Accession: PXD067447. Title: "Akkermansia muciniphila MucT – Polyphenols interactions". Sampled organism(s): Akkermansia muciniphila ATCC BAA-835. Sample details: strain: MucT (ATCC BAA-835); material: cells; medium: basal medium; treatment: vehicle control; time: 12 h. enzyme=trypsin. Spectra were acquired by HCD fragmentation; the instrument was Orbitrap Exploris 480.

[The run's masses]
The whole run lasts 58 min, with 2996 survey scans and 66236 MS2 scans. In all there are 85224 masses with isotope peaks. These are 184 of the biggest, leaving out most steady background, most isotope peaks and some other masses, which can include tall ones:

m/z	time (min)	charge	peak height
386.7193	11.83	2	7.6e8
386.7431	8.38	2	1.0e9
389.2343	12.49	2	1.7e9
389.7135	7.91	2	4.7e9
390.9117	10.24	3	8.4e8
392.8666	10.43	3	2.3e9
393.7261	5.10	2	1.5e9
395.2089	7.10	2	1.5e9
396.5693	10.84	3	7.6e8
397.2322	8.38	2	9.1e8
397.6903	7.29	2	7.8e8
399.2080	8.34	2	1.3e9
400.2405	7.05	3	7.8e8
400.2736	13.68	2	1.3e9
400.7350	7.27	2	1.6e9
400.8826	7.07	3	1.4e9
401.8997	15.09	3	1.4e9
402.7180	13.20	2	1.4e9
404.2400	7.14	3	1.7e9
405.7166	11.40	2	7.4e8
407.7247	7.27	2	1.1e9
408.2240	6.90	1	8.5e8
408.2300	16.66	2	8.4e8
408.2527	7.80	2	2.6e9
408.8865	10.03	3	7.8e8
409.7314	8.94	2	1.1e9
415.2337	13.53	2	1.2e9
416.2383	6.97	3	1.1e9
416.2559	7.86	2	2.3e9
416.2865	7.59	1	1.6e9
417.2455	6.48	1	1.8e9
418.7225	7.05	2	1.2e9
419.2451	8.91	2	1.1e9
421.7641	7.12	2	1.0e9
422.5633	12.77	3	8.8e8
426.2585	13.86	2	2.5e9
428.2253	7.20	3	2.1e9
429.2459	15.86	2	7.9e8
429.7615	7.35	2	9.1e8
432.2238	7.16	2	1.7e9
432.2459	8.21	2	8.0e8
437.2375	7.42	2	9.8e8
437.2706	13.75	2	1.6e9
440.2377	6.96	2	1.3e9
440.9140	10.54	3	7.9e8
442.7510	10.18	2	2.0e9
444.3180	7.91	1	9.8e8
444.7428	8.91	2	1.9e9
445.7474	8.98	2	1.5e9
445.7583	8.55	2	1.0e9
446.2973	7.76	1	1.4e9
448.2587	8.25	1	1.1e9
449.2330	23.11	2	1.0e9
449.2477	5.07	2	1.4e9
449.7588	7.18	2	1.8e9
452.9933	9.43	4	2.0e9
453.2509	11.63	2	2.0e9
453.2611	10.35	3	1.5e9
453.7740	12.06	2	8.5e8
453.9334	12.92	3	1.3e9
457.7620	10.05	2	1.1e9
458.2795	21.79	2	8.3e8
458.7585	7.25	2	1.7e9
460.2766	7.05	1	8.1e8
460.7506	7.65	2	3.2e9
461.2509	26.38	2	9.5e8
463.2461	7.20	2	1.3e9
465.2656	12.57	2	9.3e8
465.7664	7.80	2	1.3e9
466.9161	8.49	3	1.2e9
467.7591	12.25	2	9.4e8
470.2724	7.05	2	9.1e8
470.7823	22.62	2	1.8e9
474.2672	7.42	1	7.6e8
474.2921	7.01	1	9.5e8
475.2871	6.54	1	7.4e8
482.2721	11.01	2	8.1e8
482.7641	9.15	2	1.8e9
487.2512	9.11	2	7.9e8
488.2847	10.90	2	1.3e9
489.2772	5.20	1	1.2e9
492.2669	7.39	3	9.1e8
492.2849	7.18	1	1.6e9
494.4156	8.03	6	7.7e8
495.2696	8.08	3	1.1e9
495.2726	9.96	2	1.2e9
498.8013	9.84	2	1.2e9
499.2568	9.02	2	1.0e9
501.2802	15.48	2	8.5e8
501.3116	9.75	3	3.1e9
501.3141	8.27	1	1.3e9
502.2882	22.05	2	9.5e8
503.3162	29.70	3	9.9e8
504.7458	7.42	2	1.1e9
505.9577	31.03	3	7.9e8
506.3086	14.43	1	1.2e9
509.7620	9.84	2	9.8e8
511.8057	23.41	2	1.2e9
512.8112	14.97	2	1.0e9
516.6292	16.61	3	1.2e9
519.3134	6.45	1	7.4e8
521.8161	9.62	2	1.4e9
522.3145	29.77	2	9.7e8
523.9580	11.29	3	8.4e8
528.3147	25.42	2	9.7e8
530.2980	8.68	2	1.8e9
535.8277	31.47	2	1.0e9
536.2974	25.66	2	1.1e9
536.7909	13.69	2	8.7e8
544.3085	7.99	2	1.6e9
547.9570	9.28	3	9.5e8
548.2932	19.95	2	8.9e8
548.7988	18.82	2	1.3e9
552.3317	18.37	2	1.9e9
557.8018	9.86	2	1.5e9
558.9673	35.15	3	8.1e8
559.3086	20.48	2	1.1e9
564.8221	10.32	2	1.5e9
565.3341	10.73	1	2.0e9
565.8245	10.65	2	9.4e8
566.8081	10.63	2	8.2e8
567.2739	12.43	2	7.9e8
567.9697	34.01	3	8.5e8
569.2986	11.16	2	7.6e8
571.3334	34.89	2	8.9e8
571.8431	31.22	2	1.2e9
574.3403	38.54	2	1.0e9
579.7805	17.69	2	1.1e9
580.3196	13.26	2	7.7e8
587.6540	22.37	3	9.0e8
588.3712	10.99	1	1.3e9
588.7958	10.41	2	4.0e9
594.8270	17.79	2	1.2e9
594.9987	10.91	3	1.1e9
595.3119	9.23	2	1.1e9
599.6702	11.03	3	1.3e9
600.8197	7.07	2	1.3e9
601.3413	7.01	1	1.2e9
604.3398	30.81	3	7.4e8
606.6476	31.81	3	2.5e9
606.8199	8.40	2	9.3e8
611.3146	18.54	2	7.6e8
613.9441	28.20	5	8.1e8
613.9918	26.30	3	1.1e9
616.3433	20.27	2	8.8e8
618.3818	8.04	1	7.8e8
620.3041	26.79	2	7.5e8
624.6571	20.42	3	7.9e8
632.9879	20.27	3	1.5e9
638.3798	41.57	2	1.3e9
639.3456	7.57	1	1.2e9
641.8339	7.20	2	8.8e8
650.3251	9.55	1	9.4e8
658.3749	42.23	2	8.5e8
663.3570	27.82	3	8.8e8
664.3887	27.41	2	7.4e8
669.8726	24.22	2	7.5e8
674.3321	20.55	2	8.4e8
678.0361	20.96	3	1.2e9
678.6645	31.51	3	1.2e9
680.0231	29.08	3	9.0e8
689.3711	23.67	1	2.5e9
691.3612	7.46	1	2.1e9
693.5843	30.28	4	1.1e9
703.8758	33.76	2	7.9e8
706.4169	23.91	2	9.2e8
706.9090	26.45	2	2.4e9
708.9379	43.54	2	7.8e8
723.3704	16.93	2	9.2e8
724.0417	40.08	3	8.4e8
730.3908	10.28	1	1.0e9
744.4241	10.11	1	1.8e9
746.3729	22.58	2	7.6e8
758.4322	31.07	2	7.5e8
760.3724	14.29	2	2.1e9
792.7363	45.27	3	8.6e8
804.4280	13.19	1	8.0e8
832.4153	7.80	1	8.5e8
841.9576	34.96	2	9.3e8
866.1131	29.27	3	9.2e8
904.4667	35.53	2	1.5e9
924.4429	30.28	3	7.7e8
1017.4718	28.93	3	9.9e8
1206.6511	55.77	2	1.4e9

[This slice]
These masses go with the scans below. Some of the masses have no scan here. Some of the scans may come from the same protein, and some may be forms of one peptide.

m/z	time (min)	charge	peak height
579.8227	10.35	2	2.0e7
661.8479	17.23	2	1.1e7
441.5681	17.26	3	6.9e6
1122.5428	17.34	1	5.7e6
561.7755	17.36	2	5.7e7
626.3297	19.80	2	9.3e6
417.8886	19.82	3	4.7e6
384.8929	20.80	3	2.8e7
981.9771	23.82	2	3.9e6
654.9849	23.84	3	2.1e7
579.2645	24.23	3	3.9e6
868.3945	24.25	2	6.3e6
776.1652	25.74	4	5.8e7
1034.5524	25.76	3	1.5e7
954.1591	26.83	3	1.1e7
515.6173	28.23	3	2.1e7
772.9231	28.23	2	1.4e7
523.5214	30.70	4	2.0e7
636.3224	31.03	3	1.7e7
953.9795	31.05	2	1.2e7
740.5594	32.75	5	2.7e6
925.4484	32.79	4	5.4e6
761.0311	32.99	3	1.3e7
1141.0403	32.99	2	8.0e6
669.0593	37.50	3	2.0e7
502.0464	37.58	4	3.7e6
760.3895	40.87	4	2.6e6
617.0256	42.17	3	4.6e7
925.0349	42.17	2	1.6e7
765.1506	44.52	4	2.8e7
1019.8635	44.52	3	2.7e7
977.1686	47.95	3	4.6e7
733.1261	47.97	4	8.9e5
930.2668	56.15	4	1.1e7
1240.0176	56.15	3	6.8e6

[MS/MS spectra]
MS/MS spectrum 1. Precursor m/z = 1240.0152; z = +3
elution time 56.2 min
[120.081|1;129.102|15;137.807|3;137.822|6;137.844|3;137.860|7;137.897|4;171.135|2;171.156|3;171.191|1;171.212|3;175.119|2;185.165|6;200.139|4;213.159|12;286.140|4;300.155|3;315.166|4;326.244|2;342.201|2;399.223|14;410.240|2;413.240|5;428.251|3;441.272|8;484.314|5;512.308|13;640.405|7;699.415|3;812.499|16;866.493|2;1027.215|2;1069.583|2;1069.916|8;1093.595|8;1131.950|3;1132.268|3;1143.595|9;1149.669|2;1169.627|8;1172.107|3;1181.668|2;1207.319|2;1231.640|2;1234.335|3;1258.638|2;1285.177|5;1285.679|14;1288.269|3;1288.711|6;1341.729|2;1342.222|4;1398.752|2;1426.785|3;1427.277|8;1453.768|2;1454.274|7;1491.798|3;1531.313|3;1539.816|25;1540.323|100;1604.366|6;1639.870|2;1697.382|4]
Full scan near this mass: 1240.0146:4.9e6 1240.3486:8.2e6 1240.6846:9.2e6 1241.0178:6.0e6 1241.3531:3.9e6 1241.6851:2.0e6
Annotated peaks: 175.12 y1, 699.42 y6, 812.50 y7, 1143.60 y10, 1258.64 y11, 1172.11 y20 2+, 1285.18 y22 2+, 1341.73 y23 2+, 1426.79 y25 2+, 1539.82 y27 2+, 213.16 b2, 326.24 b3, 441.27 b4, 512.31 b5, 640.41 b6, 866.49 b8, 1149.67 b11, 1453.77 b26 2+, 1531.31 y27-NH3 2+, 185.17 a2, 484.31 a5, 1234.34 precursor-NH3 3+, 300.16 internal IDA, 315.17 internal DAK, 342.20 internal LID, 413.24 internal LIDA, 428.25 internal IDAK, 120.08 immonium F, 1285.68 y22 2+ isotope, 1342.22 y23 2+ isotope, 1427.28 y25 2+ isotope
Match: VLIDAKPEGLLPEWLRFLNGVVDSEDLPLNISR - 0.90

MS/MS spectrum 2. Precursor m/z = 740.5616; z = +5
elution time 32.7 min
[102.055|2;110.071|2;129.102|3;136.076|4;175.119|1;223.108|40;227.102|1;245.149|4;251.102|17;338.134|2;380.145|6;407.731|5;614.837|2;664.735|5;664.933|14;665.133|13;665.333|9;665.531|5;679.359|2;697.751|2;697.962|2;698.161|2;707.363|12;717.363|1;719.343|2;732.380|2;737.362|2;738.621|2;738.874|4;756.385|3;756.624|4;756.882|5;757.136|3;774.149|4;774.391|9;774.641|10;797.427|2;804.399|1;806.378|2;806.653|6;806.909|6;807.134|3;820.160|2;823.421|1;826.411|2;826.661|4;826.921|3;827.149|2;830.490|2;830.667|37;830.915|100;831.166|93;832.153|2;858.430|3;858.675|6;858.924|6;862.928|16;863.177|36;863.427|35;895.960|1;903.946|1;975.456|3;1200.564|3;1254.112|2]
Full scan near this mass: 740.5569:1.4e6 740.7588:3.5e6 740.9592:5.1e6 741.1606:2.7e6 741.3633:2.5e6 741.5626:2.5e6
Annotated peaks: 175.12 y1, 245.15 y4 2+, 407.73 y7 2+, 614.84 y11 2+, 679.36 y12 2+, 707.36 y19 3+, 664.74 y30 5+, 251.10 b2, 380.15 b3, 797.43 y7-NH3, 223.11 a2, 102.06 immonium E, 136.08 immonium Y, 664.93 y30 5+ isotope, 665.13 y30 5+ 2nd isotope, 665.33 y30 5+ 3rd isotope
Match: SYEPEAASLRWSSDGREGYSIETLAEPLDRGTR - 0.90

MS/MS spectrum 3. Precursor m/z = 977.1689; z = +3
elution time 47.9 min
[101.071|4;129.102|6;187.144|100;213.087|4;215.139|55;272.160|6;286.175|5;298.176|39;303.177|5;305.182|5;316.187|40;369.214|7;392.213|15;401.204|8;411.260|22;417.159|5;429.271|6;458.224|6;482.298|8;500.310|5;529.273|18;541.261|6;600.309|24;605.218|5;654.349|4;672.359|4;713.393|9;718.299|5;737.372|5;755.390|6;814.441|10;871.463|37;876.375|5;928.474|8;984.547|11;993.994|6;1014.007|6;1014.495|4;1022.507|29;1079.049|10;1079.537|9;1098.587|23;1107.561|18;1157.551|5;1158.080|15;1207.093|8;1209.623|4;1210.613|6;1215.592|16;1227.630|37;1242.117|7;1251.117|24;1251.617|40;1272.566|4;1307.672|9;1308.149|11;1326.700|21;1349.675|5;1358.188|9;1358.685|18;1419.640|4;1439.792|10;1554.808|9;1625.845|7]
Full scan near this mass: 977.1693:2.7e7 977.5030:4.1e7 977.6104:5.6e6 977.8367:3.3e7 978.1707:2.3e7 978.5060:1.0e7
Annotated peaks: 305.18 y3, 392.21 y4, 529.27 y5, 600.31 y6, 713.39 y7, 814.44 y8, 871.46 y9, 984.55 y10, 1098.59 y11, 1227.63 y12, 1326.70 y13, 1439.79 y14, 1554.81 y15, 1625.85 y16, 928.47 y18 2+, 993.99 y19 2+, 1022.51 y20 2+, 1079.05 y21 2+, 1107.56 y22 2+, 1158.08 y23 2+, 1215.59 y24 2+, 1251.12 y25 2+, 1358.19 y27 2+, 215.14 b2, 316.19 b3, 429.27 b4, 500.31 b5, 129.10 y1-H2O, 1209.62 y12-H2O, 1210.61 y12-NH3, 1242.12 y25-H2O 2+, 1349.68 y27-NH3 2+, 298.18 b3-H2O, 411.26 b4-H2O, 482.30 b5-H2O, 755.39 b8-H2O, 187.14 a2, 272.16 internal TGI, 286.18 internal TIA, 401.20 internal TIAD, 417.16 internal TEAD, 1251.62 y25 2+ isotope, 1358.69 y27 2+ isotope
Match: TITIADTGIGMTEADLVENLGTIAHSGTK - 0.99

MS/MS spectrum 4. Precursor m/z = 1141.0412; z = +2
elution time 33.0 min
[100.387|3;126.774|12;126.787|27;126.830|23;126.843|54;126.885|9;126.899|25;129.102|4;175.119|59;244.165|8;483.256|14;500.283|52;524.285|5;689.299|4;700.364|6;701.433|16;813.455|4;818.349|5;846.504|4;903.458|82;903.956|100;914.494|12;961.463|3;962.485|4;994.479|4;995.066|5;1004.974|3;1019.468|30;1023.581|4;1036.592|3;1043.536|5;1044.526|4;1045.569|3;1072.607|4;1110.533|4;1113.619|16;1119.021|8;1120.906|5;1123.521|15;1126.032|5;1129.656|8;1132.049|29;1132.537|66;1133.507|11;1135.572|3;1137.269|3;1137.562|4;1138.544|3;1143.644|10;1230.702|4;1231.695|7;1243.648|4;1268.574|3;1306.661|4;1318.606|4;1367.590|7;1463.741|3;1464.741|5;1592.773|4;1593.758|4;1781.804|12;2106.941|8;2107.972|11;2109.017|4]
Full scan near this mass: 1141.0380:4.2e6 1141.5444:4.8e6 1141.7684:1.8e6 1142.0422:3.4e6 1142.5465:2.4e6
Annotated peaks: 175.12 y1, 500.28 y4, 700.36 y6, 813.46 y7, 914.49 y8, 1043.54 y9, 1243.65 y11, 1463.74 y13, 1592.77 y14, 903.46 y16 2+, 689.30 b6, 818.35 b7, 1367.59 b12, 1781.80 b16, 2106.94 b19, 483.26 y4-NH3, 1132.05 precursor-H2O 2+, 1132.54 precursor-NH3 2+, 903.96 y16 2+ isotope, 1464.74 y13 isotope
Match: WSSDGREGYSIETLAEPLDR - 0.99

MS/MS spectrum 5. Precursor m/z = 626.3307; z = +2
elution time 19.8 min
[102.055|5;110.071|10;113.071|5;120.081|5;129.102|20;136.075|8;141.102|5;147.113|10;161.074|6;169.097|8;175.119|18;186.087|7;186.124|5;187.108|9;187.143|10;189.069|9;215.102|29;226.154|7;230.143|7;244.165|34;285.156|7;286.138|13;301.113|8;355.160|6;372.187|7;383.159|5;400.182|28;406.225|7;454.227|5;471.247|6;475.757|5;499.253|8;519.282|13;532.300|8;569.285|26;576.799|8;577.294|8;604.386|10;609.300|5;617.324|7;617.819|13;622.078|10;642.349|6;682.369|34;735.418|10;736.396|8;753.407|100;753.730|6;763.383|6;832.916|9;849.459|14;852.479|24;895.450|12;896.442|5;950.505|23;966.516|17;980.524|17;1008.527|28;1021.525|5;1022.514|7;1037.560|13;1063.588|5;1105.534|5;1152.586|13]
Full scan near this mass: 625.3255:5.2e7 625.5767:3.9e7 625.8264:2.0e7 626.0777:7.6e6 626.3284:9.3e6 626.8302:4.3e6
Annotated peaks: 175.12 y1, 406.23 y3, 569.29 y4, 682.37 y5, 753.41 y6, 852.48 y7, 966.52 y8, 1037.56 y9, 519.28 y9 2+, 1152.59 y10, 576.80 y10 2+, 215.10 b2, 286.14 b3, 400.18 b4, 499.25 b5, 383.16 b4-NH3, 187.11 a2, 372.19 a4, 617.32 precursor-H2O 2+, 617.82 precursor-NH3 2+, 186.09 internal AN, 285.16 internal ANV, 301.11 internal DAN, 136.08 immonium Y
Match: VDANVALYCKR - 0.99

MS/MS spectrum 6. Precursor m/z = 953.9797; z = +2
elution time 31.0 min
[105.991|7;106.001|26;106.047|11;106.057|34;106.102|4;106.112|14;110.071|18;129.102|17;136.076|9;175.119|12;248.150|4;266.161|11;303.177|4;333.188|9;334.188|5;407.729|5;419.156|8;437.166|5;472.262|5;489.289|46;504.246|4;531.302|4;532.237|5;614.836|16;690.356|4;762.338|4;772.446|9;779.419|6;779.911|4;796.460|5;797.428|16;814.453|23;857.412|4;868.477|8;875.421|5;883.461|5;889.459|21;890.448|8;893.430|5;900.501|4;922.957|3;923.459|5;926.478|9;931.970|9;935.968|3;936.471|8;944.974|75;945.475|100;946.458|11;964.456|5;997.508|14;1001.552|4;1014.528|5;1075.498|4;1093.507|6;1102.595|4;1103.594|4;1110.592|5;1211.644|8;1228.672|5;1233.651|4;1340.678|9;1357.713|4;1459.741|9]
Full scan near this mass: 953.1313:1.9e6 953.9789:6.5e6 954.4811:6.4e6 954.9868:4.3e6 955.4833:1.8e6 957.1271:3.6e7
Annotated peaks: 175.12 y1, 333.19 y3, 489.29 y4, 814.45 y7, 1014.53 y9, 1228.67 y11, 614.84 y11 2+, 1357.71 y12, 779.42 y14 2+, 889.46 y16 2+, 437.17 b4, 893.43 b8, 964.46 b9, 1093.51 b10, 472.26 y4-NH3, 797.43 y7-NH3, 926.48 y8-NH3, 997.51 y9-NH3, 1110.59 y10-NH3, 1211.64 y11-NH3, 1340.68 y12-NH3, 419.16 b4-H2O, 532.24 b5-H2O, 762.34 b7-H2O, 875.42 b8-H2O, 946.46 b9-H2O, 1075.50 b10-H2O, 936.47 a9, 944.97 precursor-H2O 2+, 945.48 precursor-NH3 2+, 136.08 immonium Y
Match: EGYSIETLAEPLDRGTR - 0.99

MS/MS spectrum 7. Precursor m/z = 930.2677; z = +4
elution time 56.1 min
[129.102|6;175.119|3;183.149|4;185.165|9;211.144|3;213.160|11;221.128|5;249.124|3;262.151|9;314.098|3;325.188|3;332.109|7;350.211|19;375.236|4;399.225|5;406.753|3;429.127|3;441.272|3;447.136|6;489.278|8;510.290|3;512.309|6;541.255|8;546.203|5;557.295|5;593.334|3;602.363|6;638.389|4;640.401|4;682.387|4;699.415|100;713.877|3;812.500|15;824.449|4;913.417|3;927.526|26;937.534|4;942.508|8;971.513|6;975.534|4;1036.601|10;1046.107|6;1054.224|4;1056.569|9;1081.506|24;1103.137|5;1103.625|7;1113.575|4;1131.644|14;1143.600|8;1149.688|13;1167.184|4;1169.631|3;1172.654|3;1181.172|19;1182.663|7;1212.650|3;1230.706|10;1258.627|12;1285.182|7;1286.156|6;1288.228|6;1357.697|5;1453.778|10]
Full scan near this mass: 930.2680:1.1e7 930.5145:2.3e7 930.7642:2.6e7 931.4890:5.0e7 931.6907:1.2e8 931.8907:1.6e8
The same neutral mass as scan 1, at another charge and at about the same time. Recurring here: that scan's b11, b26 2+, y1, y6, y7, y10, y11 and y22 2+.
Annotated peaks: 175.12 y1, 262.15 y2, 375.24 y3, 489.28 y4, 602.36 y5, 699.42 y6, 350.21 y6 2+, 812.50 y7, 406.75 y7 2+, 927.53 y8, 1056.57 y9, 1143.60 y10, 1258.63 y11, 1357.70 y12, 1285.18 y22 2+, 213.16 b2, 441.27 b4, 512.31 b5, 640.40 b6, 1036.60 b10, 1149.69 b11, 1046.11 b18 2+, 1131.64 b20 2+, 1181.17 b21 2+, 1230.71 b22 2+, 1288.23 b23 2+, 1453.78 b26 2+, 682.39 y6-NH3, 510.29 b10-NH3 2+, 1172.65 b21-NH3 2+, 185.17 a2, 183.15 internal LP-CO, 211.14 internal LP, 314.10 internal DSE-H2O, 325.19 internal PLN, 332.11 internal DSE, 447.14 internal DSED
Match: VLIDAKPEGLLPEWLRFLNGVVDSEDLPLNISR - 0.90

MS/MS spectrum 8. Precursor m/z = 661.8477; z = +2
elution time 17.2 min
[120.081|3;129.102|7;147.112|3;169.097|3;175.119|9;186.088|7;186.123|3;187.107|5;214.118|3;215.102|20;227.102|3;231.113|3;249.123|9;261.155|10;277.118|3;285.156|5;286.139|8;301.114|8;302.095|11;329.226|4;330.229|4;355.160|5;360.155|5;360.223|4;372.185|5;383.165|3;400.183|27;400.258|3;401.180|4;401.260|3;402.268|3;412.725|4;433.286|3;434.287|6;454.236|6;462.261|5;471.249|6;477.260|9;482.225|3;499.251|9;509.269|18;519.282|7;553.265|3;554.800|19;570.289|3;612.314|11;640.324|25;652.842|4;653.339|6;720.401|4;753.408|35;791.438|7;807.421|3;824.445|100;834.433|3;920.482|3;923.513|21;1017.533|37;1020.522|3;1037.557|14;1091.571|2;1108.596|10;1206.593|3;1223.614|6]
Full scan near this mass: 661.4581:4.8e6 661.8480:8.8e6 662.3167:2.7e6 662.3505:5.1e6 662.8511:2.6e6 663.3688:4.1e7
Relative to scan 5, the neutral mass is about 71.03 Da heavier. The peaks in common include that scan's b2, b3, b4, b5 and y1. Shifted by that mass: that scan's y3 to 477.26, y4 to 640.32, y5 to 753.41, y6 to 824.45, y7 to 923.51.
Annotated peaks: 175.12 y1, 477.26 y3, 640.32 y4, 753.41 y5, 824.45 y6, 412.73 y6 2+, 923.51 y7, 462.26 y7 2+, 1037.56 y8, 519.28 y8 2+, 1108.60 y9, 554.80 y9 2+, 1223.61 y10, 612.31 y10 2+, 215.10 b2, 286.14 b3, 400.18 b4, 499.25 b5, 570.29 b6, 807.42 y6-NH3, 1020.52 y8-NH3, 1091.57 y9-NH3, 1206.59 y10-NH3, 482.23 b5-NH3, 553.27 b6-NH3, 187.11 a2, 372.19 a4, 652.84 precursor-H2O 2+, 653.34 precursor-NH3 2+, 186.09 internal AN, 186.12 internal NV-CO, 214.12 internal NV, 285.16 internal ANV, 301.11 internal DAN
Match: VDANVALYC(+71.04)KR - 0.75

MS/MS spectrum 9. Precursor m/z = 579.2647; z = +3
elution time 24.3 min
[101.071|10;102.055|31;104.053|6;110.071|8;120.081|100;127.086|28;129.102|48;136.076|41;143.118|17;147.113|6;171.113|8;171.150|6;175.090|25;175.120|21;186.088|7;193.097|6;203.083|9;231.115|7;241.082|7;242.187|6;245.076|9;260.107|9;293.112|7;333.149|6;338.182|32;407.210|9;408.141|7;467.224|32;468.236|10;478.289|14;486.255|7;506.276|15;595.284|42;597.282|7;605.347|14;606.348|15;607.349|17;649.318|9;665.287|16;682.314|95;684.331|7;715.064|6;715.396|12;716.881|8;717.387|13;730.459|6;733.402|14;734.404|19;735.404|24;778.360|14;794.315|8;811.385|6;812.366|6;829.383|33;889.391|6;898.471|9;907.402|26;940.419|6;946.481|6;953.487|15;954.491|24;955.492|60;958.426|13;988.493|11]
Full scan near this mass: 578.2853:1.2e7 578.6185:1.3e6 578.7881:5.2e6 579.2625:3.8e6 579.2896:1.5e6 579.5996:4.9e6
Annotated peaks: 175.12 y1, 338.18 y2, 467.22 y3, 595.28 y4, 682.31 y5, 829.38 y6, 958.43 y7, 242.19 b2, 486.26 b4, 649.32 b5, 778.36 b6, 907.40 b7, 665.29 y5-NH3, 333.15 y5-NH3 2+, 940.42 y7-H2O, 889.39 b7-H2O, 245.08 internal DE, 293.11 internal EY, 408.14 internal DEY, 101.07 immonium Q, 102.06 immonium E, 120.08 immonium F, 136.08 immonium Y
Match: LKDEYEEFSQEYR - 0.98

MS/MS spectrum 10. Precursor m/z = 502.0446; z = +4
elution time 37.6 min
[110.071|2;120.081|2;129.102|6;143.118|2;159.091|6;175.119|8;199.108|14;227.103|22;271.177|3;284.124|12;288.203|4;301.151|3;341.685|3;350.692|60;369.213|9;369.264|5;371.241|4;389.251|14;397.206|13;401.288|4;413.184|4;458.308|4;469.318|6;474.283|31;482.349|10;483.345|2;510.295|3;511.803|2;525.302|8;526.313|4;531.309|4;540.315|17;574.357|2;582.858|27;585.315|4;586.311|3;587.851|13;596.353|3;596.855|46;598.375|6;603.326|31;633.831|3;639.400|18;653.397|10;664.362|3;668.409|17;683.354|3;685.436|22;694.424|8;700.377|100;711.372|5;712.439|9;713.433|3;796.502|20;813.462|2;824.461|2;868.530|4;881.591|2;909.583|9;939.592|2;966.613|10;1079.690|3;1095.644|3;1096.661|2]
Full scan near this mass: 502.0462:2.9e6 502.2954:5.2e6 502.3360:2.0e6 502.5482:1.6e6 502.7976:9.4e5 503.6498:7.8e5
Annotated peaks: 175.12 y1, 288.20 y2, 474.28 y3, 603.33 y4, 700.38 y5, 350.69 y5 2+, 813.46 y6, 369.26 b3, 482.35 b4, 668.41 b6, 796.50 b7, 511.80 b9 2+, 540.32 b10 2+, 596.86 b11 2+, 653.40 b12 2+, 271.18 y2-NH3, 585.32 y4-H2O, 683.35 y5-NH3, 341.69 y5-H2O 2+, 531.31 b10-H2O 2+, 587.85 b11-H2O 2+, 199.11 internal PE-CO, 227.10 internal PE, 284.12 internal PEG, 397.21 internal PEGL, 413.18 internal PEW, 510.30 internal PEGLL, 159.09 immonium W
Match: RVLIDAKPEGLLPEWLR - 0.99

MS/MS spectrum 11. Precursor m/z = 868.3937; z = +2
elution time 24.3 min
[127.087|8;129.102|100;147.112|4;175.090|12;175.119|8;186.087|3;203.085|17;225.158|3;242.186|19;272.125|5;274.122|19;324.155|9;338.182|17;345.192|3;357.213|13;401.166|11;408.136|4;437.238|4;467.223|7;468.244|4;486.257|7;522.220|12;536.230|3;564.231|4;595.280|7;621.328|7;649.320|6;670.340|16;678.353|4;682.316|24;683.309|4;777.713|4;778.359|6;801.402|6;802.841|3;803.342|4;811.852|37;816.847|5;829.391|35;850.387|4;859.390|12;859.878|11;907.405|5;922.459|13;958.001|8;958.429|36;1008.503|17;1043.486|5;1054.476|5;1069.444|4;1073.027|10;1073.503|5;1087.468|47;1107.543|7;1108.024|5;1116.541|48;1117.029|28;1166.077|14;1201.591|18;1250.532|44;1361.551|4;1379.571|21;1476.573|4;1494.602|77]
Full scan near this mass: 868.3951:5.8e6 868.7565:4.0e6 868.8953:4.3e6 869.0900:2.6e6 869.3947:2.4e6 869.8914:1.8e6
The same neutral mass as scan 9, in a different charge state and at about the same time. Recurring here: that scan's b7, y1, y2, y3, y4, y5, y6 and y7.
Annotated peaks: 175.12 y1, 338.18 y2, 467.22 y3, 595.28 y4, 682.32 y5, 829.39 y6, 958.43 y7, 1087.47 y8, 1250.53 y9, 1379.57 y10, 1494.60 y11, 811.85 y12 2+, 242.19 b2, 357.21 b3, 486.26 b4, 649.32 b5, 778.36 b6, 907.41 b7, 1054.48 b8, 802.84 y12-H2O 2+, 803.34 y12-NH3 2+, 225.16 b2-NH3, 468.24 b4-H2O, 621.33 a5, 859.39 precursor-H2O 2+, 859.88 precursor-NH3 2+
Match: LKDEYEEFSQEYR - 0.99

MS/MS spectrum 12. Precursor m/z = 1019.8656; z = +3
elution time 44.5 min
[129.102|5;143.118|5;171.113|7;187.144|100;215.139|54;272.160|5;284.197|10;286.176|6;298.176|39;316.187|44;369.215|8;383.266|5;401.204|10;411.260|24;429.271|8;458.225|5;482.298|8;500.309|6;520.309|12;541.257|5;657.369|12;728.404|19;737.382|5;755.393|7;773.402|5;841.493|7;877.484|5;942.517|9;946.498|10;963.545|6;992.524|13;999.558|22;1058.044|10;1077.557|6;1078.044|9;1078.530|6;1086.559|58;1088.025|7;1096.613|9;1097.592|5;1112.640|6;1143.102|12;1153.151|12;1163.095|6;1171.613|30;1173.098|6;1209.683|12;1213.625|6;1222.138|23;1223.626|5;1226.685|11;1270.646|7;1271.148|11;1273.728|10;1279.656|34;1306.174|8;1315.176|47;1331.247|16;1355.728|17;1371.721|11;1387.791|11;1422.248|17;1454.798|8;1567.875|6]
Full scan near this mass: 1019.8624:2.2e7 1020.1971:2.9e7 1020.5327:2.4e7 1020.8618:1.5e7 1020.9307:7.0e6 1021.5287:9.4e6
Relative to scan 3, this peptide measures about 128.09 Da heavier. The peaks in common include scan 3's b2, b3, b4 and b5. Moved by the same mass: scan 3's y4 to 520.31 (y5 here), y5 to 657.37 (y6 here), y6 to 728.40 (y7 here), y7 to 841.49 (y8 here), y9 to 999.56 (y10 here).
Annotated peaks: 520.31 y5, 657.37 y6, 728.40 y7, 841.49 y8, 999.56 y10, 1112.64 y11, 1226.69 y12, 1355.73 y13, 1454.80 y14, 1567.88 y15, 877.48 y17 2+, 992.52 y19 2+, 1058.04 y20 2+, 1086.56 y21 2+, 1143.10 y22 2+, 1171.61 y23 2+, 1222.14 y24 2+, 1279.66 y25 2+, 1315.18 y26 2+, 1371.72 y27 2+, 1422.25 y28 2+, 215.14 b2, 316.19 b3, 429.27 b4, 500.31 b5, 773.40 b8, 129.10 y1-H2O, 1209.68 y12-NH3, 1077.56 y21-H2O 2+, 1078.04 y21-NH3 2+, 1163.10 y23-NH3 2+, 1213.63 y24-NH3 2+, 1270.65 y25-H2O 2+, 1271.15 y25-NH3 2+, 1306.17 y26-H2O 2+, 298.18 b3-H2O, 411.26 b4-H2O, 482.30 b5-H2O, 755.39 b8-H2O, 187.14 a2, 143.12 internal GI-CO, 171.11 internal GI, 272.16 internal TGI, 286.18 internal TIA, 401.20 internal TIAD
Match: TITIADTGIGMTEADLVENLGTIAHSGTKK - 0.99

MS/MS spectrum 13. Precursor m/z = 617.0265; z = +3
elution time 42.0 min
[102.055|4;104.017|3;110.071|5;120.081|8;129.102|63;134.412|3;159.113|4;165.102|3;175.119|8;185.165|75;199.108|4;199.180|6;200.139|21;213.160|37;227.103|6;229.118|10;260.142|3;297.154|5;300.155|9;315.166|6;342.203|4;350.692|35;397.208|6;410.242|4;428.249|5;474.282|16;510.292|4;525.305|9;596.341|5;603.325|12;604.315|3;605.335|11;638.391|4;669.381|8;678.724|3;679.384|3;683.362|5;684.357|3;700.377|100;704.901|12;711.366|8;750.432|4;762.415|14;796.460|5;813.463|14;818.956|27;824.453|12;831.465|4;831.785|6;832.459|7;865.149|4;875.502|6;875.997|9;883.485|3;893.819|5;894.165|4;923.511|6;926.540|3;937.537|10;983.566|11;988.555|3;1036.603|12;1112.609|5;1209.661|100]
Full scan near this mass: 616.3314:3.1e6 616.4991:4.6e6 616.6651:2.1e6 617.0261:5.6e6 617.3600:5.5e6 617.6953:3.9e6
Relative to scan 10, the neutral mass is about 156.09 Da lighter. The peaks in common include scan 10's y1, y3, y4, y5, y5 2+ and y6.
Annotated peaks: 175.12 y1, 474.28 y3, 603.33 y4, 700.38 y5, 350.69 y5 2+, 813.46 y6, 926.54 y7, 983.57 y8, 1112.61 y9, 1209.66 y10, 605.34 y10 2+, 669.38 y11 2+, 704.90 y12 2+, 762.42 y13 2+, 818.96 y14 2+, 875.50 y15 2+, 213.16 b2, 923.51 b9, 1036.60 b10, 510.29 b10-NH3 2+, 679.38 b13-H2O 2+, 185.17 a2, 199.11 internal PE-CO, 200.14 internal AK, 227.10 internal PE, 229.12 internal ID, 300.16 internal IDA, 315.17 internal DAK, 342.20 internal LID, 397.21 internal PEGL, 428.25 internal IDAK, 102.06 immonium E, 876.00 y15 2+ isotope
Match: VLIDAKPEGLLPEWLR - 0.99

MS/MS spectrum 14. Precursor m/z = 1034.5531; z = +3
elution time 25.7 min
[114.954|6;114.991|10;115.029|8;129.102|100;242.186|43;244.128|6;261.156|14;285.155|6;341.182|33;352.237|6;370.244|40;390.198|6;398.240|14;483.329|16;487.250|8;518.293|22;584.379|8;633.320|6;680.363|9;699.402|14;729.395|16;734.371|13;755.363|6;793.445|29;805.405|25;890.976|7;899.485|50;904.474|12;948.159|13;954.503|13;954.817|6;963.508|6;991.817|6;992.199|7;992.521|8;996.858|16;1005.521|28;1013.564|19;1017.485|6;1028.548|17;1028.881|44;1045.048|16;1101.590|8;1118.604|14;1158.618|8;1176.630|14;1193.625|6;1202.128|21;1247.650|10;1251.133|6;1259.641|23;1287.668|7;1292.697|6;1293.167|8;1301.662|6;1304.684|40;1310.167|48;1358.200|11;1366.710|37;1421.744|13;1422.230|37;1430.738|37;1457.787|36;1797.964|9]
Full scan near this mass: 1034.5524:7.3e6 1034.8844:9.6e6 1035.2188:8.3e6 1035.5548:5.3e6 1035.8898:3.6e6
Annotated peaks: 261.16 y2, 390.20 y3, 518.29 y4, 633.32 y5, 734.37 y6, 805.41 y7, 904.47 y8, 1005.52 y9, 1118.60 y10, 1247.65 y11, 1457.79 y13, 729.40 y13 2+, 793.45 y14 2+, 1797.96 y16, 899.49 y16 2+, 963.51 y17 2+, 1045.05 y18 2+, 1101.59 y19 2+, 1158.62 y20 2+, 1202.13 y21 2+, 1259.64 y22 2+, 1310.17 y23 2+, 1366.71 y24 2+, 1430.74 y25 2+, 996.86 y26 3+, 242.19 b2, 370.24 b3, 483.33 b4, 584.38 b5, 699.40 b6, 1013.56 b9, 1176.63 b10, 1304.68 b11, 992.52 b17 2+, 1292.70 b23 2+, 129.10 y1-H2O, 244.13 y2-NH3, 890.98 y16-NH3 2+, 954.50 y17-H2O 2+, 1193.63 y21-NH3 2+, 1251.13 y22-NH3 2+, 1301.66 y23-NH3 2+, 1358.20 y24-NH3 2+, 1421.74 y25-H2O 2+, 1422.23 y25-NH3 2+, 352.24 b3-H2O, 1287.67 b11-NH3, 1028.55 precursor-H2O 3+, 1028.88 precursor-NH3 3+, 341.18 internal PDK, 680.36 internal PDKPLE
Match: LKQLTDSNIYQPDKPLEITVATDKENK - 0.99

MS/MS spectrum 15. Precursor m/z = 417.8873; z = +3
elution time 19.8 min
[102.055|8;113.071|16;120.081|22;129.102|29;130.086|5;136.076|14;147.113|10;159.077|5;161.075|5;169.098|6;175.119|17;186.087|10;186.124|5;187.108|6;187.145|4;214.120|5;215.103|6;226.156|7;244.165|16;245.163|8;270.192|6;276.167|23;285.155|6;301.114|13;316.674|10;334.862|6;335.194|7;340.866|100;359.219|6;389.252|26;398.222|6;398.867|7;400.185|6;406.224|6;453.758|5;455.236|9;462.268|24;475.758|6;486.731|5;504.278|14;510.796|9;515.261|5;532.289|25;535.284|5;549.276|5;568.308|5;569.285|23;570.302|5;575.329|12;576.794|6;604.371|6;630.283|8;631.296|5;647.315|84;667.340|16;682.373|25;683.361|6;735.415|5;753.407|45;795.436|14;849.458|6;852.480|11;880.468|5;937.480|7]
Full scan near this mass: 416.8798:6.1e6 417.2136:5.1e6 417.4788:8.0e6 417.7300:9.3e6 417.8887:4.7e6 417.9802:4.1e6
The same neutral mass as scan 5, in a different charge state and at about the same time. Shared peaks include that scan's b4, y1, y3, y4, y5, y6, y7 and y10 2+.
Annotated peaks: 175.12 y1, 406.22 y3, 569.29 y4, 682.37 y5, 753.41 y6, 852.48 y7, 576.79 y10 2+, 215.10 b2, 400.19 b4, 187.11 a2, 285.16 internal ANV, 301.11 internal DAN, 136.08 immonium Y
Match: VDANVALYCKR - 0.99
Likely co-fragmented peptide: RLFDDPKKYDLTR/4 at m/z 417.48, with 270.19 b2, 276.17 y2, 389.25 y3, 504.28 y4, 532.29 b4, 647.32 b5, 667.34 y5, 795.44 y6

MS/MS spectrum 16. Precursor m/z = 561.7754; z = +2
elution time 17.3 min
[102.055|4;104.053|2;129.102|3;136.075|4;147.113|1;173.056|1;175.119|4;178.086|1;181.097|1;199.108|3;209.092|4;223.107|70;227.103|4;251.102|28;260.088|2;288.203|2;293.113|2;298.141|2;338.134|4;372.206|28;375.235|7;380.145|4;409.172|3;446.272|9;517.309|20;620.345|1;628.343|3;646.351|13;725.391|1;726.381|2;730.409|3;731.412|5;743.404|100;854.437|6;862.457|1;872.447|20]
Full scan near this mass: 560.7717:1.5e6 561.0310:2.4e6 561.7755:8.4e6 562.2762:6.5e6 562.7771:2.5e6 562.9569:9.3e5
Compared with scan 2, the neutral mass is about 2576.24 Da lighter. Recurring here: that scan's b2, b3 and y1.
Annotated peaks: 175.12 y1, 288.20 y2, 375.24 y3, 446.27 y4, 517.31 y5, 646.35 y6, 743.40 y7, 372.21 y7 2+, 872.45 y8, 251.10 b2, 380.15 b3, 628.34 y6-H2O, 725.39 y7-H2O, 726.38 y7-NH3, 854.44 y8-H2O, 223.11 a2, 199.11 internal EP-CO, 209.09 internal EP-H2O, 227.10 internal EP, 293.11 internal YE, 298.14 internal PEA, 102.06 immonium E, 136.08 immonium Y
Match: SYEPEAASLR - 0.99

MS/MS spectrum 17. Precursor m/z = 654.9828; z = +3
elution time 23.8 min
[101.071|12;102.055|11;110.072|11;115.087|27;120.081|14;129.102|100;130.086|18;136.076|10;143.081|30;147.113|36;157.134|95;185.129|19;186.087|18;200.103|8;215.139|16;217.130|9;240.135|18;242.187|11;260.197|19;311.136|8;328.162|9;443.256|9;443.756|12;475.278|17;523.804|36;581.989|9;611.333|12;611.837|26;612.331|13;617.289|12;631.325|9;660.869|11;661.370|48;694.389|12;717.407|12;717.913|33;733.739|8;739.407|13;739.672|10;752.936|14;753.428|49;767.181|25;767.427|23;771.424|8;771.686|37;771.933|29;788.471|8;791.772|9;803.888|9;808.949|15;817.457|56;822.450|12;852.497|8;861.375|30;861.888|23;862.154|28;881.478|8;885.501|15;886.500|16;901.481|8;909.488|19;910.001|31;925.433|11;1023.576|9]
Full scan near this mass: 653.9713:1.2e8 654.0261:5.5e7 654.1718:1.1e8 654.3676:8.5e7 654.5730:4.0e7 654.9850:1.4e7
Against scan 11, the neutral mass is about 227.15 Da heavier. Shared peaks include scan 11's b2. Moved by the same mass, divided by the ion's charge: that scan's y3 to 694.39 (y5 here), y4 to 822.45 (y6 here), y5 to 909.49 (y7 here), y12 2+ to 925.43 (y14 2+ here).
Annotated peaks: 147.11 y1, 694.39 y5, 822.45 y6, 909.49 y7, 803.89 y12 2+, 861.38 y13 2+, 925.43 y14 2+, 617.29 y14 3+, 242.19 b2, 129.10 y1-H2O, 130.09 y1-NH3, 101.07 immonium Q, 102.06 immonium E, 120.08 immonium F, 136.08 immonium Y
Match: LKDEYEEFSQEYRVK - 0.90

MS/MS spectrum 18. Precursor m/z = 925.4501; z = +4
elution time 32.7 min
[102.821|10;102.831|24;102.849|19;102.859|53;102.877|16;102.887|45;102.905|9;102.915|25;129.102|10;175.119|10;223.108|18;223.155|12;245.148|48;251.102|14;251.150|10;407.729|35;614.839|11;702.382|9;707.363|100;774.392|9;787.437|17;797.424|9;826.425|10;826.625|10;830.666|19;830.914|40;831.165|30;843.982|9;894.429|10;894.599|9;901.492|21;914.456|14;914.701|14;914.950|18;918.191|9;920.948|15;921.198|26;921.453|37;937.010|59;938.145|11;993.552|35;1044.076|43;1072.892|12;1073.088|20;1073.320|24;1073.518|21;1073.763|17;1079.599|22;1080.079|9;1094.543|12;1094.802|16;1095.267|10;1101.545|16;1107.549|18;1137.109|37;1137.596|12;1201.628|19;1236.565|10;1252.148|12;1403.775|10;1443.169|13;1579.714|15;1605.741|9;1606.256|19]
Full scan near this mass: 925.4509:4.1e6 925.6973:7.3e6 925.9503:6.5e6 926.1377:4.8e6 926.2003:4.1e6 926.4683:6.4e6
The same neutral mass as scan 2, in a different charge state and at about the same time. Shared peaks include that scan's b2, y1, y4 2+, y7 2+, y11 2+ and y19 3+.
Annotated peaks: 175.12 y1, 245.15 y4 2+, 407.73 y7 2+, 614.84 y11 2+, 707.36 y19 3+, 830.67 y30 4+, 251.10 b2, 1579.71 b14, 1443.17 b26 2+, 1605.74 b29 2+, 797.42 y7-NH3, 223.11 a2, 920.95 precursor-H2O 4+, 921.20 precursor-NH3 4+, 830.91 y30 4+ isotope, 831.17 y30 4+ 2nd isotope, 921.45 precursor-NH3 4+ isotope, 1606.26 b29 2+ isotope
Match: SYEPEAASLRWSSDGREGYSIETLAEPLDRGTR - 0.60

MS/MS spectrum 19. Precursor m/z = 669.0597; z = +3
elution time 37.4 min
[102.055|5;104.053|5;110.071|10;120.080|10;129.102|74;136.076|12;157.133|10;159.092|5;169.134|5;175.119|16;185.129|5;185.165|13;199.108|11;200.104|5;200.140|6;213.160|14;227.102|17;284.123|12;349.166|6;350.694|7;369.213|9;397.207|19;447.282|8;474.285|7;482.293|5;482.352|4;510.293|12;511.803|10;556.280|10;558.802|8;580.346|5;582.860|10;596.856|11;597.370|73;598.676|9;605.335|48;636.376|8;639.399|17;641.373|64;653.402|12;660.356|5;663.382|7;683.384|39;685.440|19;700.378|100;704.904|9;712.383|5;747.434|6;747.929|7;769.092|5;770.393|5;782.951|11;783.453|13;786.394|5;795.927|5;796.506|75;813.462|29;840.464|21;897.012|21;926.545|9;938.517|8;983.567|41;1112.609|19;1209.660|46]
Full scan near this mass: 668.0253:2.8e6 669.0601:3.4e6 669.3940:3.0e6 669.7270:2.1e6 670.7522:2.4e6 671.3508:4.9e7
Same neutral mass as scan 10, in a different charge state and at about the same time. Shared peaks include that scan's b9 2+, b11 2+, b12 2+, y1, y3, y5, y5 2+ and y6.
Annotated peaks: 175.12 y1, 474.29 y3, 700.38 y5, 350.69 y5 2+, 813.46 y6, 926.55 y7, 983.57 y8, 1112.61 y9, 1209.66 y10, 605.34 y10 2+, 704.90 y12 2+, 597.37 b5, 796.51 b7, 447.28 b8 2+, 511.80 b9 2+, 596.86 b11 2+, 653.40 b12 2+, 120.08 b2-NH3 2+, 580.35 b5-NH3, 663.38 precursor-NH3 3+, 185.17 internal VL-CO, 199.11 internal PE-CO, 200.14 internal AK, 213.16 internal VL, 227.10 internal PE, 284.12 internal PEG, 397.21 internal PEGL, 510.29 internal PEGLL, 102.06 immonium E, 159.09 immonium W
Match: RVLIDAKPEGLLPEWLR - 0.99

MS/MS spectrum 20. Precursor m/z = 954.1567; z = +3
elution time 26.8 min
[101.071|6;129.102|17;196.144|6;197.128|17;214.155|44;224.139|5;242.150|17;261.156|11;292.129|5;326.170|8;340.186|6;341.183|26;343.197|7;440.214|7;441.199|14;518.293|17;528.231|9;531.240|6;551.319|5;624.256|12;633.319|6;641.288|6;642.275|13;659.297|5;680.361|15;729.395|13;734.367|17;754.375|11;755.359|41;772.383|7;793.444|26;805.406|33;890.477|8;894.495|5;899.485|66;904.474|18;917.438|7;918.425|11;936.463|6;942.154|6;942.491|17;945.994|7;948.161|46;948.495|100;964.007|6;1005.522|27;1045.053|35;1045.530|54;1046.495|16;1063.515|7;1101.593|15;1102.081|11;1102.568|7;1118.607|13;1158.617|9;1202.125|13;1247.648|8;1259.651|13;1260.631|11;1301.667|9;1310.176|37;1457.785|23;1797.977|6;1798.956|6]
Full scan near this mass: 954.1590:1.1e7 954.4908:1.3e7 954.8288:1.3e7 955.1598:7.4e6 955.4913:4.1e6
Compared with scan 14, this peptide measures about 241.19 Da lighter. The peaks in common include scan 14's y13 2+, y14 2+, y16, y16 2+, y18 2+, y19 2+, y20 2+ and y21 2+. Shifted by that mass: that scan's b5 to 343.20 (b3 here), b9 to 772.38 (b7 here), b11 to 1063.52 (b9 here).
Annotated peaks: 261.16 y2, 518.29 y4, 633.32 y5, 734.37 y6, 805.41 y7, 904.47 y8, 1005.52 y9, 1118.61 y10, 1247.65 y11, 1457.79 y13, 729.40 y13 2+, 793.44 y14 2+, 1797.98 y16, 899.49 y16 2+, 1045.05 y18 2+, 1101.59 y19 2+, 1158.62 y20 2+, 1202.13 y21 2+, 242.15 b2, 343.20 b3, 659.30 b6, 772.38 b7, 1063.52 b9, 129.10 y1-H2O, 890.48 y16-H2O 2+, 224.14 b2-H2O, 326.17 b3-NH3, 440.21 b4-H2O, 441.20 b4-NH3, 528.23 b5-NH3, 641.29 b6-H2O, 642.28 b6-NH3, 754.38 b7-H2O, 755.36 b7-NH3, 917.44 b8-H2O, 918.43 b8-NH3, 101.07 a1, 214.16 a2, 948.16 precursor-H2O 3+, 292.13 internal YQ, 340.19 internal PLE, 341.18 internal PDK, 551.32 internal PDKPL, 680.36 internal PDKPLE, 948.50 precursor-H2O 3+ isotope
Match: QLTDSNIYQPDKPLEITVATDKENK - 0.99

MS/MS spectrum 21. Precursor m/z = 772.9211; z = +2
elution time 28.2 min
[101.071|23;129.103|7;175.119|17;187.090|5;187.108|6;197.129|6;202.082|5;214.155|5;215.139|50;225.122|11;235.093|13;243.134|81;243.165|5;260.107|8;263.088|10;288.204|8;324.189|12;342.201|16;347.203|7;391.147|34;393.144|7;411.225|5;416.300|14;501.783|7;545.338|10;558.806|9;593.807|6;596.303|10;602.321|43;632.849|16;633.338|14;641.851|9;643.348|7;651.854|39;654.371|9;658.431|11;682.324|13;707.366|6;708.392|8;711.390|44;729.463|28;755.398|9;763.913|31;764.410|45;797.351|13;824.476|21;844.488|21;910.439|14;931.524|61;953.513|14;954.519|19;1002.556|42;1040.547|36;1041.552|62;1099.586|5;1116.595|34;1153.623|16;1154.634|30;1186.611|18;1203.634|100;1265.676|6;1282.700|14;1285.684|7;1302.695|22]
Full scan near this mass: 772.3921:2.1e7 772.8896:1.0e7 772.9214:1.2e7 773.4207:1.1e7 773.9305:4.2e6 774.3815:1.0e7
Annotated peaks: 175.12 y1, 288.20 y2, 416.30 y3, 545.34 y4, 658.43 y5, 729.46 y6, 844.49 y7, 931.52 y8, 1002.56 y9, 501.78 y9 2+, 1116.60 y10, 558.81 y10 2+, 1203.63 y11, 602.32 y11 2+, 1302.70 y12, 651.85 y12 2+, 708.39 y13 2+, 243.13 b2, 342.20 b3, 1099.59 y10-NH3, 1186.61 y11-NH3, 593.81 y11-NH3 2+, 1285.68 y12-NH3, 643.35 y12-NH3 2+, 225.12 b2-H2O, 324.19 b3-H2O, 411.23 b4-H2O, 596.30 b6-H2O, 215.14 a2, 763.91 precursor-H2O 2+, 764.41 precursor-NH3 2+, 187.11 internal VS, 202.08 internal SN
Match: ELVSNASDALEKLR - 0.99
Likely co-fragmented peptide: MMQLSEIGGHLTAR/2 at m/z 772.39, with 263.09 b2, 347.20 y3, 391.15 b3, 654.37 y6, 711.39 y7, 824.48 y8, 953.51 y9, 1040.55 y10

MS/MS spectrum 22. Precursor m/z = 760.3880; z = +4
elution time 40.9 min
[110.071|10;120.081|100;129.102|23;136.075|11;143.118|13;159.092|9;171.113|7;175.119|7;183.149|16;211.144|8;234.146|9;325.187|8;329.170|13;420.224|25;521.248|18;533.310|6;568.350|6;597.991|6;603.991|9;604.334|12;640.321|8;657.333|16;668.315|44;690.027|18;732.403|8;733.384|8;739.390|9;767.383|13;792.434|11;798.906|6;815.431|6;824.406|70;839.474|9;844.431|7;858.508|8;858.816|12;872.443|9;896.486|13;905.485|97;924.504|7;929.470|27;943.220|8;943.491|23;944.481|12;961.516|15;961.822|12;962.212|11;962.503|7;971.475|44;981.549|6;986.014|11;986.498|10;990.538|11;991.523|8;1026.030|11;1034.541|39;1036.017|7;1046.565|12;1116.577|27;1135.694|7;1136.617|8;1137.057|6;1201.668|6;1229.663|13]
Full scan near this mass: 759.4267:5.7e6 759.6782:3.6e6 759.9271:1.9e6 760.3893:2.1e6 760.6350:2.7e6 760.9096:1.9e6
Annotated peaks: 234.15 y2, 420.22 y3, 533.31 y4, 732.40 y6, 1046.57 y9, 798.91 y14 2+, 872.44 y15 2+, 929.47 y16 2+, 986.01 y17 2+, 1034.54 y18 2+, 690.03 y18 3+, 521.25 b4, 668.32 b5, 767.38 b6, 824.41 b7, 971.48 b8, 129.10 y1-H2O, 733.38 y13-NH3 2+, 1026.03 y18-NH3 2+, 640.32 a5, 739.39 a6, 183.15 internal PL-CO, 211.14 internal PL, 325.19 internal PLN, 110.07 immonium H, 120.08 immonium F, 136.08 immonium Y, 159.09 immonium W
Match: RYSNFVGFPLNFNGEHINTVQAIWSK - 0.50; or RYSNFVGFPINFNGEHINTVQAIWSK - 0.50
The sequence fits with Ile and with Leu.

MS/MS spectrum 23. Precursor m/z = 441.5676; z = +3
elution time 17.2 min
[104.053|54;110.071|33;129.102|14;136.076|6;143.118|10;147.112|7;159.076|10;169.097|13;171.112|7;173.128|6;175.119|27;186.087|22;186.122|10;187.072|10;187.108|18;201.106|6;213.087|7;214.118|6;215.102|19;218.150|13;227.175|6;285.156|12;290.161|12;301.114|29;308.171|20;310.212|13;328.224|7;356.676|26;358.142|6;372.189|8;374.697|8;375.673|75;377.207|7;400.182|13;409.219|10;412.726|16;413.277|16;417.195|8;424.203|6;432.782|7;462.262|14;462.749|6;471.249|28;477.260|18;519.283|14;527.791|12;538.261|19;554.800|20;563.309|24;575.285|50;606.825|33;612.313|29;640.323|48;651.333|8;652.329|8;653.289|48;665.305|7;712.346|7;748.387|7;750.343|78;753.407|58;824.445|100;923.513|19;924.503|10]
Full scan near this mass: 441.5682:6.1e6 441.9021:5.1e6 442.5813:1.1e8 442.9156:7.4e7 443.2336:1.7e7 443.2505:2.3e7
Against scan 5, the neutral mass is about 71.03 Da heavier. Recurring here: scan 5's b2, b4 and y1. Shifted by that mass: that scan's y3 to 477.26, y4 to 640.32, y5 to 753.41, y6 to 824.45, y7 to 923.51.
Annotated peaks: 175.12 y1, 477.26 y3, 640.32 y4, 753.41 y5, 377.21 y5 2+, 824.45 y6, 412.73 y6 2+, 923.51 y7, 462.26 y7 2+, 519.28 y8 2+, 554.80 y9 2+, 612.31 y10 2+, 215.10 b2, 400.18 b4, 187.11 a2, 372.19 a4, 285.16 internal ANV, 301.11 internal DAN, 136.08 immonium Y
Match: VDANVALYC(+71.04)KR - 0.75

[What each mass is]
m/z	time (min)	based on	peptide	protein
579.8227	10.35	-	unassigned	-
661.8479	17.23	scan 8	VDANVALYC(+71.04)KR (uncertain)	htpG, if the peptide is right
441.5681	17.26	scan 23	VDANVALYC(+71.04)KR (uncertain)	htpG, if the peptide is right
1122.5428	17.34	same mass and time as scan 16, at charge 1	SYEPEAASLR	htpG
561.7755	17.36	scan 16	SYEPEAASLR	htpG
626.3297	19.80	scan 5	VDANVALYCKR	htpG
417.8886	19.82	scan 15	VDANVALYCKR	htpG
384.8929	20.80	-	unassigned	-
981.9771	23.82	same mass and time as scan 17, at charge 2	LKDEYEEFSQEYRVK	htpG
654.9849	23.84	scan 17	LKDEYEEFSQEYRVK	htpG
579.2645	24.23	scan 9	LKDEYEEFSQEYR	htpG
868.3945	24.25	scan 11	LKDEYEEFSQEYR	htpG
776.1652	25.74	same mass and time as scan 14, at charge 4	LKQLTDSNIYQPDKPLEITVATDKENK	htpG
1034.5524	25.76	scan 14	LKQLTDSNIYQPDKPLEITVATDKENK	htpG
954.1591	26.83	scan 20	QLTDSNIYQPDKPLEITVATDKENK	htpG
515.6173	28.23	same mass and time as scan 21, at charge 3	ELVSNASDALEKLR	htpG
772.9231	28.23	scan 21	ELVSNASDALEKLR	htpG
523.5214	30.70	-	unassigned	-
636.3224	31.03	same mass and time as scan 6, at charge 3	EGYSIETLAEPLDRGTR	htpG
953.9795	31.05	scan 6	EGYSIETLAEPLDRGTR	htpG
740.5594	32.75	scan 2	SYEPEAASLRWSSDGREGYSIETLAEPLDRGTR	htpG
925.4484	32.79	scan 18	SYEPEAASLRWSSDGREGYSIETLAEPLDRGTR (uncertain)	htpG, if the peptide is right
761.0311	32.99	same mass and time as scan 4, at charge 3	WSSDGREGYSIETLAEPLDR	htpG
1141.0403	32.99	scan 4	WSSDGREGYSIETLAEPLDR	htpG
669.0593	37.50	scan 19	RVLIDAKPEGLLPEWLR	htpG
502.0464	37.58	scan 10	RVLIDAKPEGLLPEWLR	htpG
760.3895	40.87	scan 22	RYSNFVGFPLNFNGEHINTVQAIWSK (I or L uncertain)	htpG
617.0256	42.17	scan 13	VLIDAKPEGLLPEWLR	htpG
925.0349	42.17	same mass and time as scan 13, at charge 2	VLIDAKPEGLLPEWLR	htpG
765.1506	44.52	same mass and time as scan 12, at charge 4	TITIADTGIGMTEADLVENLGTIAHSGTKK	htpG
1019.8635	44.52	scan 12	TITIADTGIGMTEADLVENLGTIAHSGTKK	htpG
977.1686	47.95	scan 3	TITIADTGIGMTEADLVENLGTIAHSGTK	htpG
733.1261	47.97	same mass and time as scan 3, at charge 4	TITIADTGIGMTEADLVENLGTIAHSGTK	htpG
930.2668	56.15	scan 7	VLIDAKPEGLLPEWLRFLNGVVDSEDLPLNISR	htpG
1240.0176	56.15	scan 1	VLIDAKPEGLLPEWLRFLNGVVDSEDLPLNISR	htpG

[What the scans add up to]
- Scans 1, 2, 3, 4, 5, 6, 7, 9, 10, 11, 12, 13, 14, 15, 16, 17, 19, 20, 21 and 22: 16 peptides of Chaperone protein HtpG (htpG, B2UP42). These scans cover residues 33-103, 142-174, 179-193, 198-223 and 280-323 of its 613 residues. Scans 8, 18 and 23 may belong here too.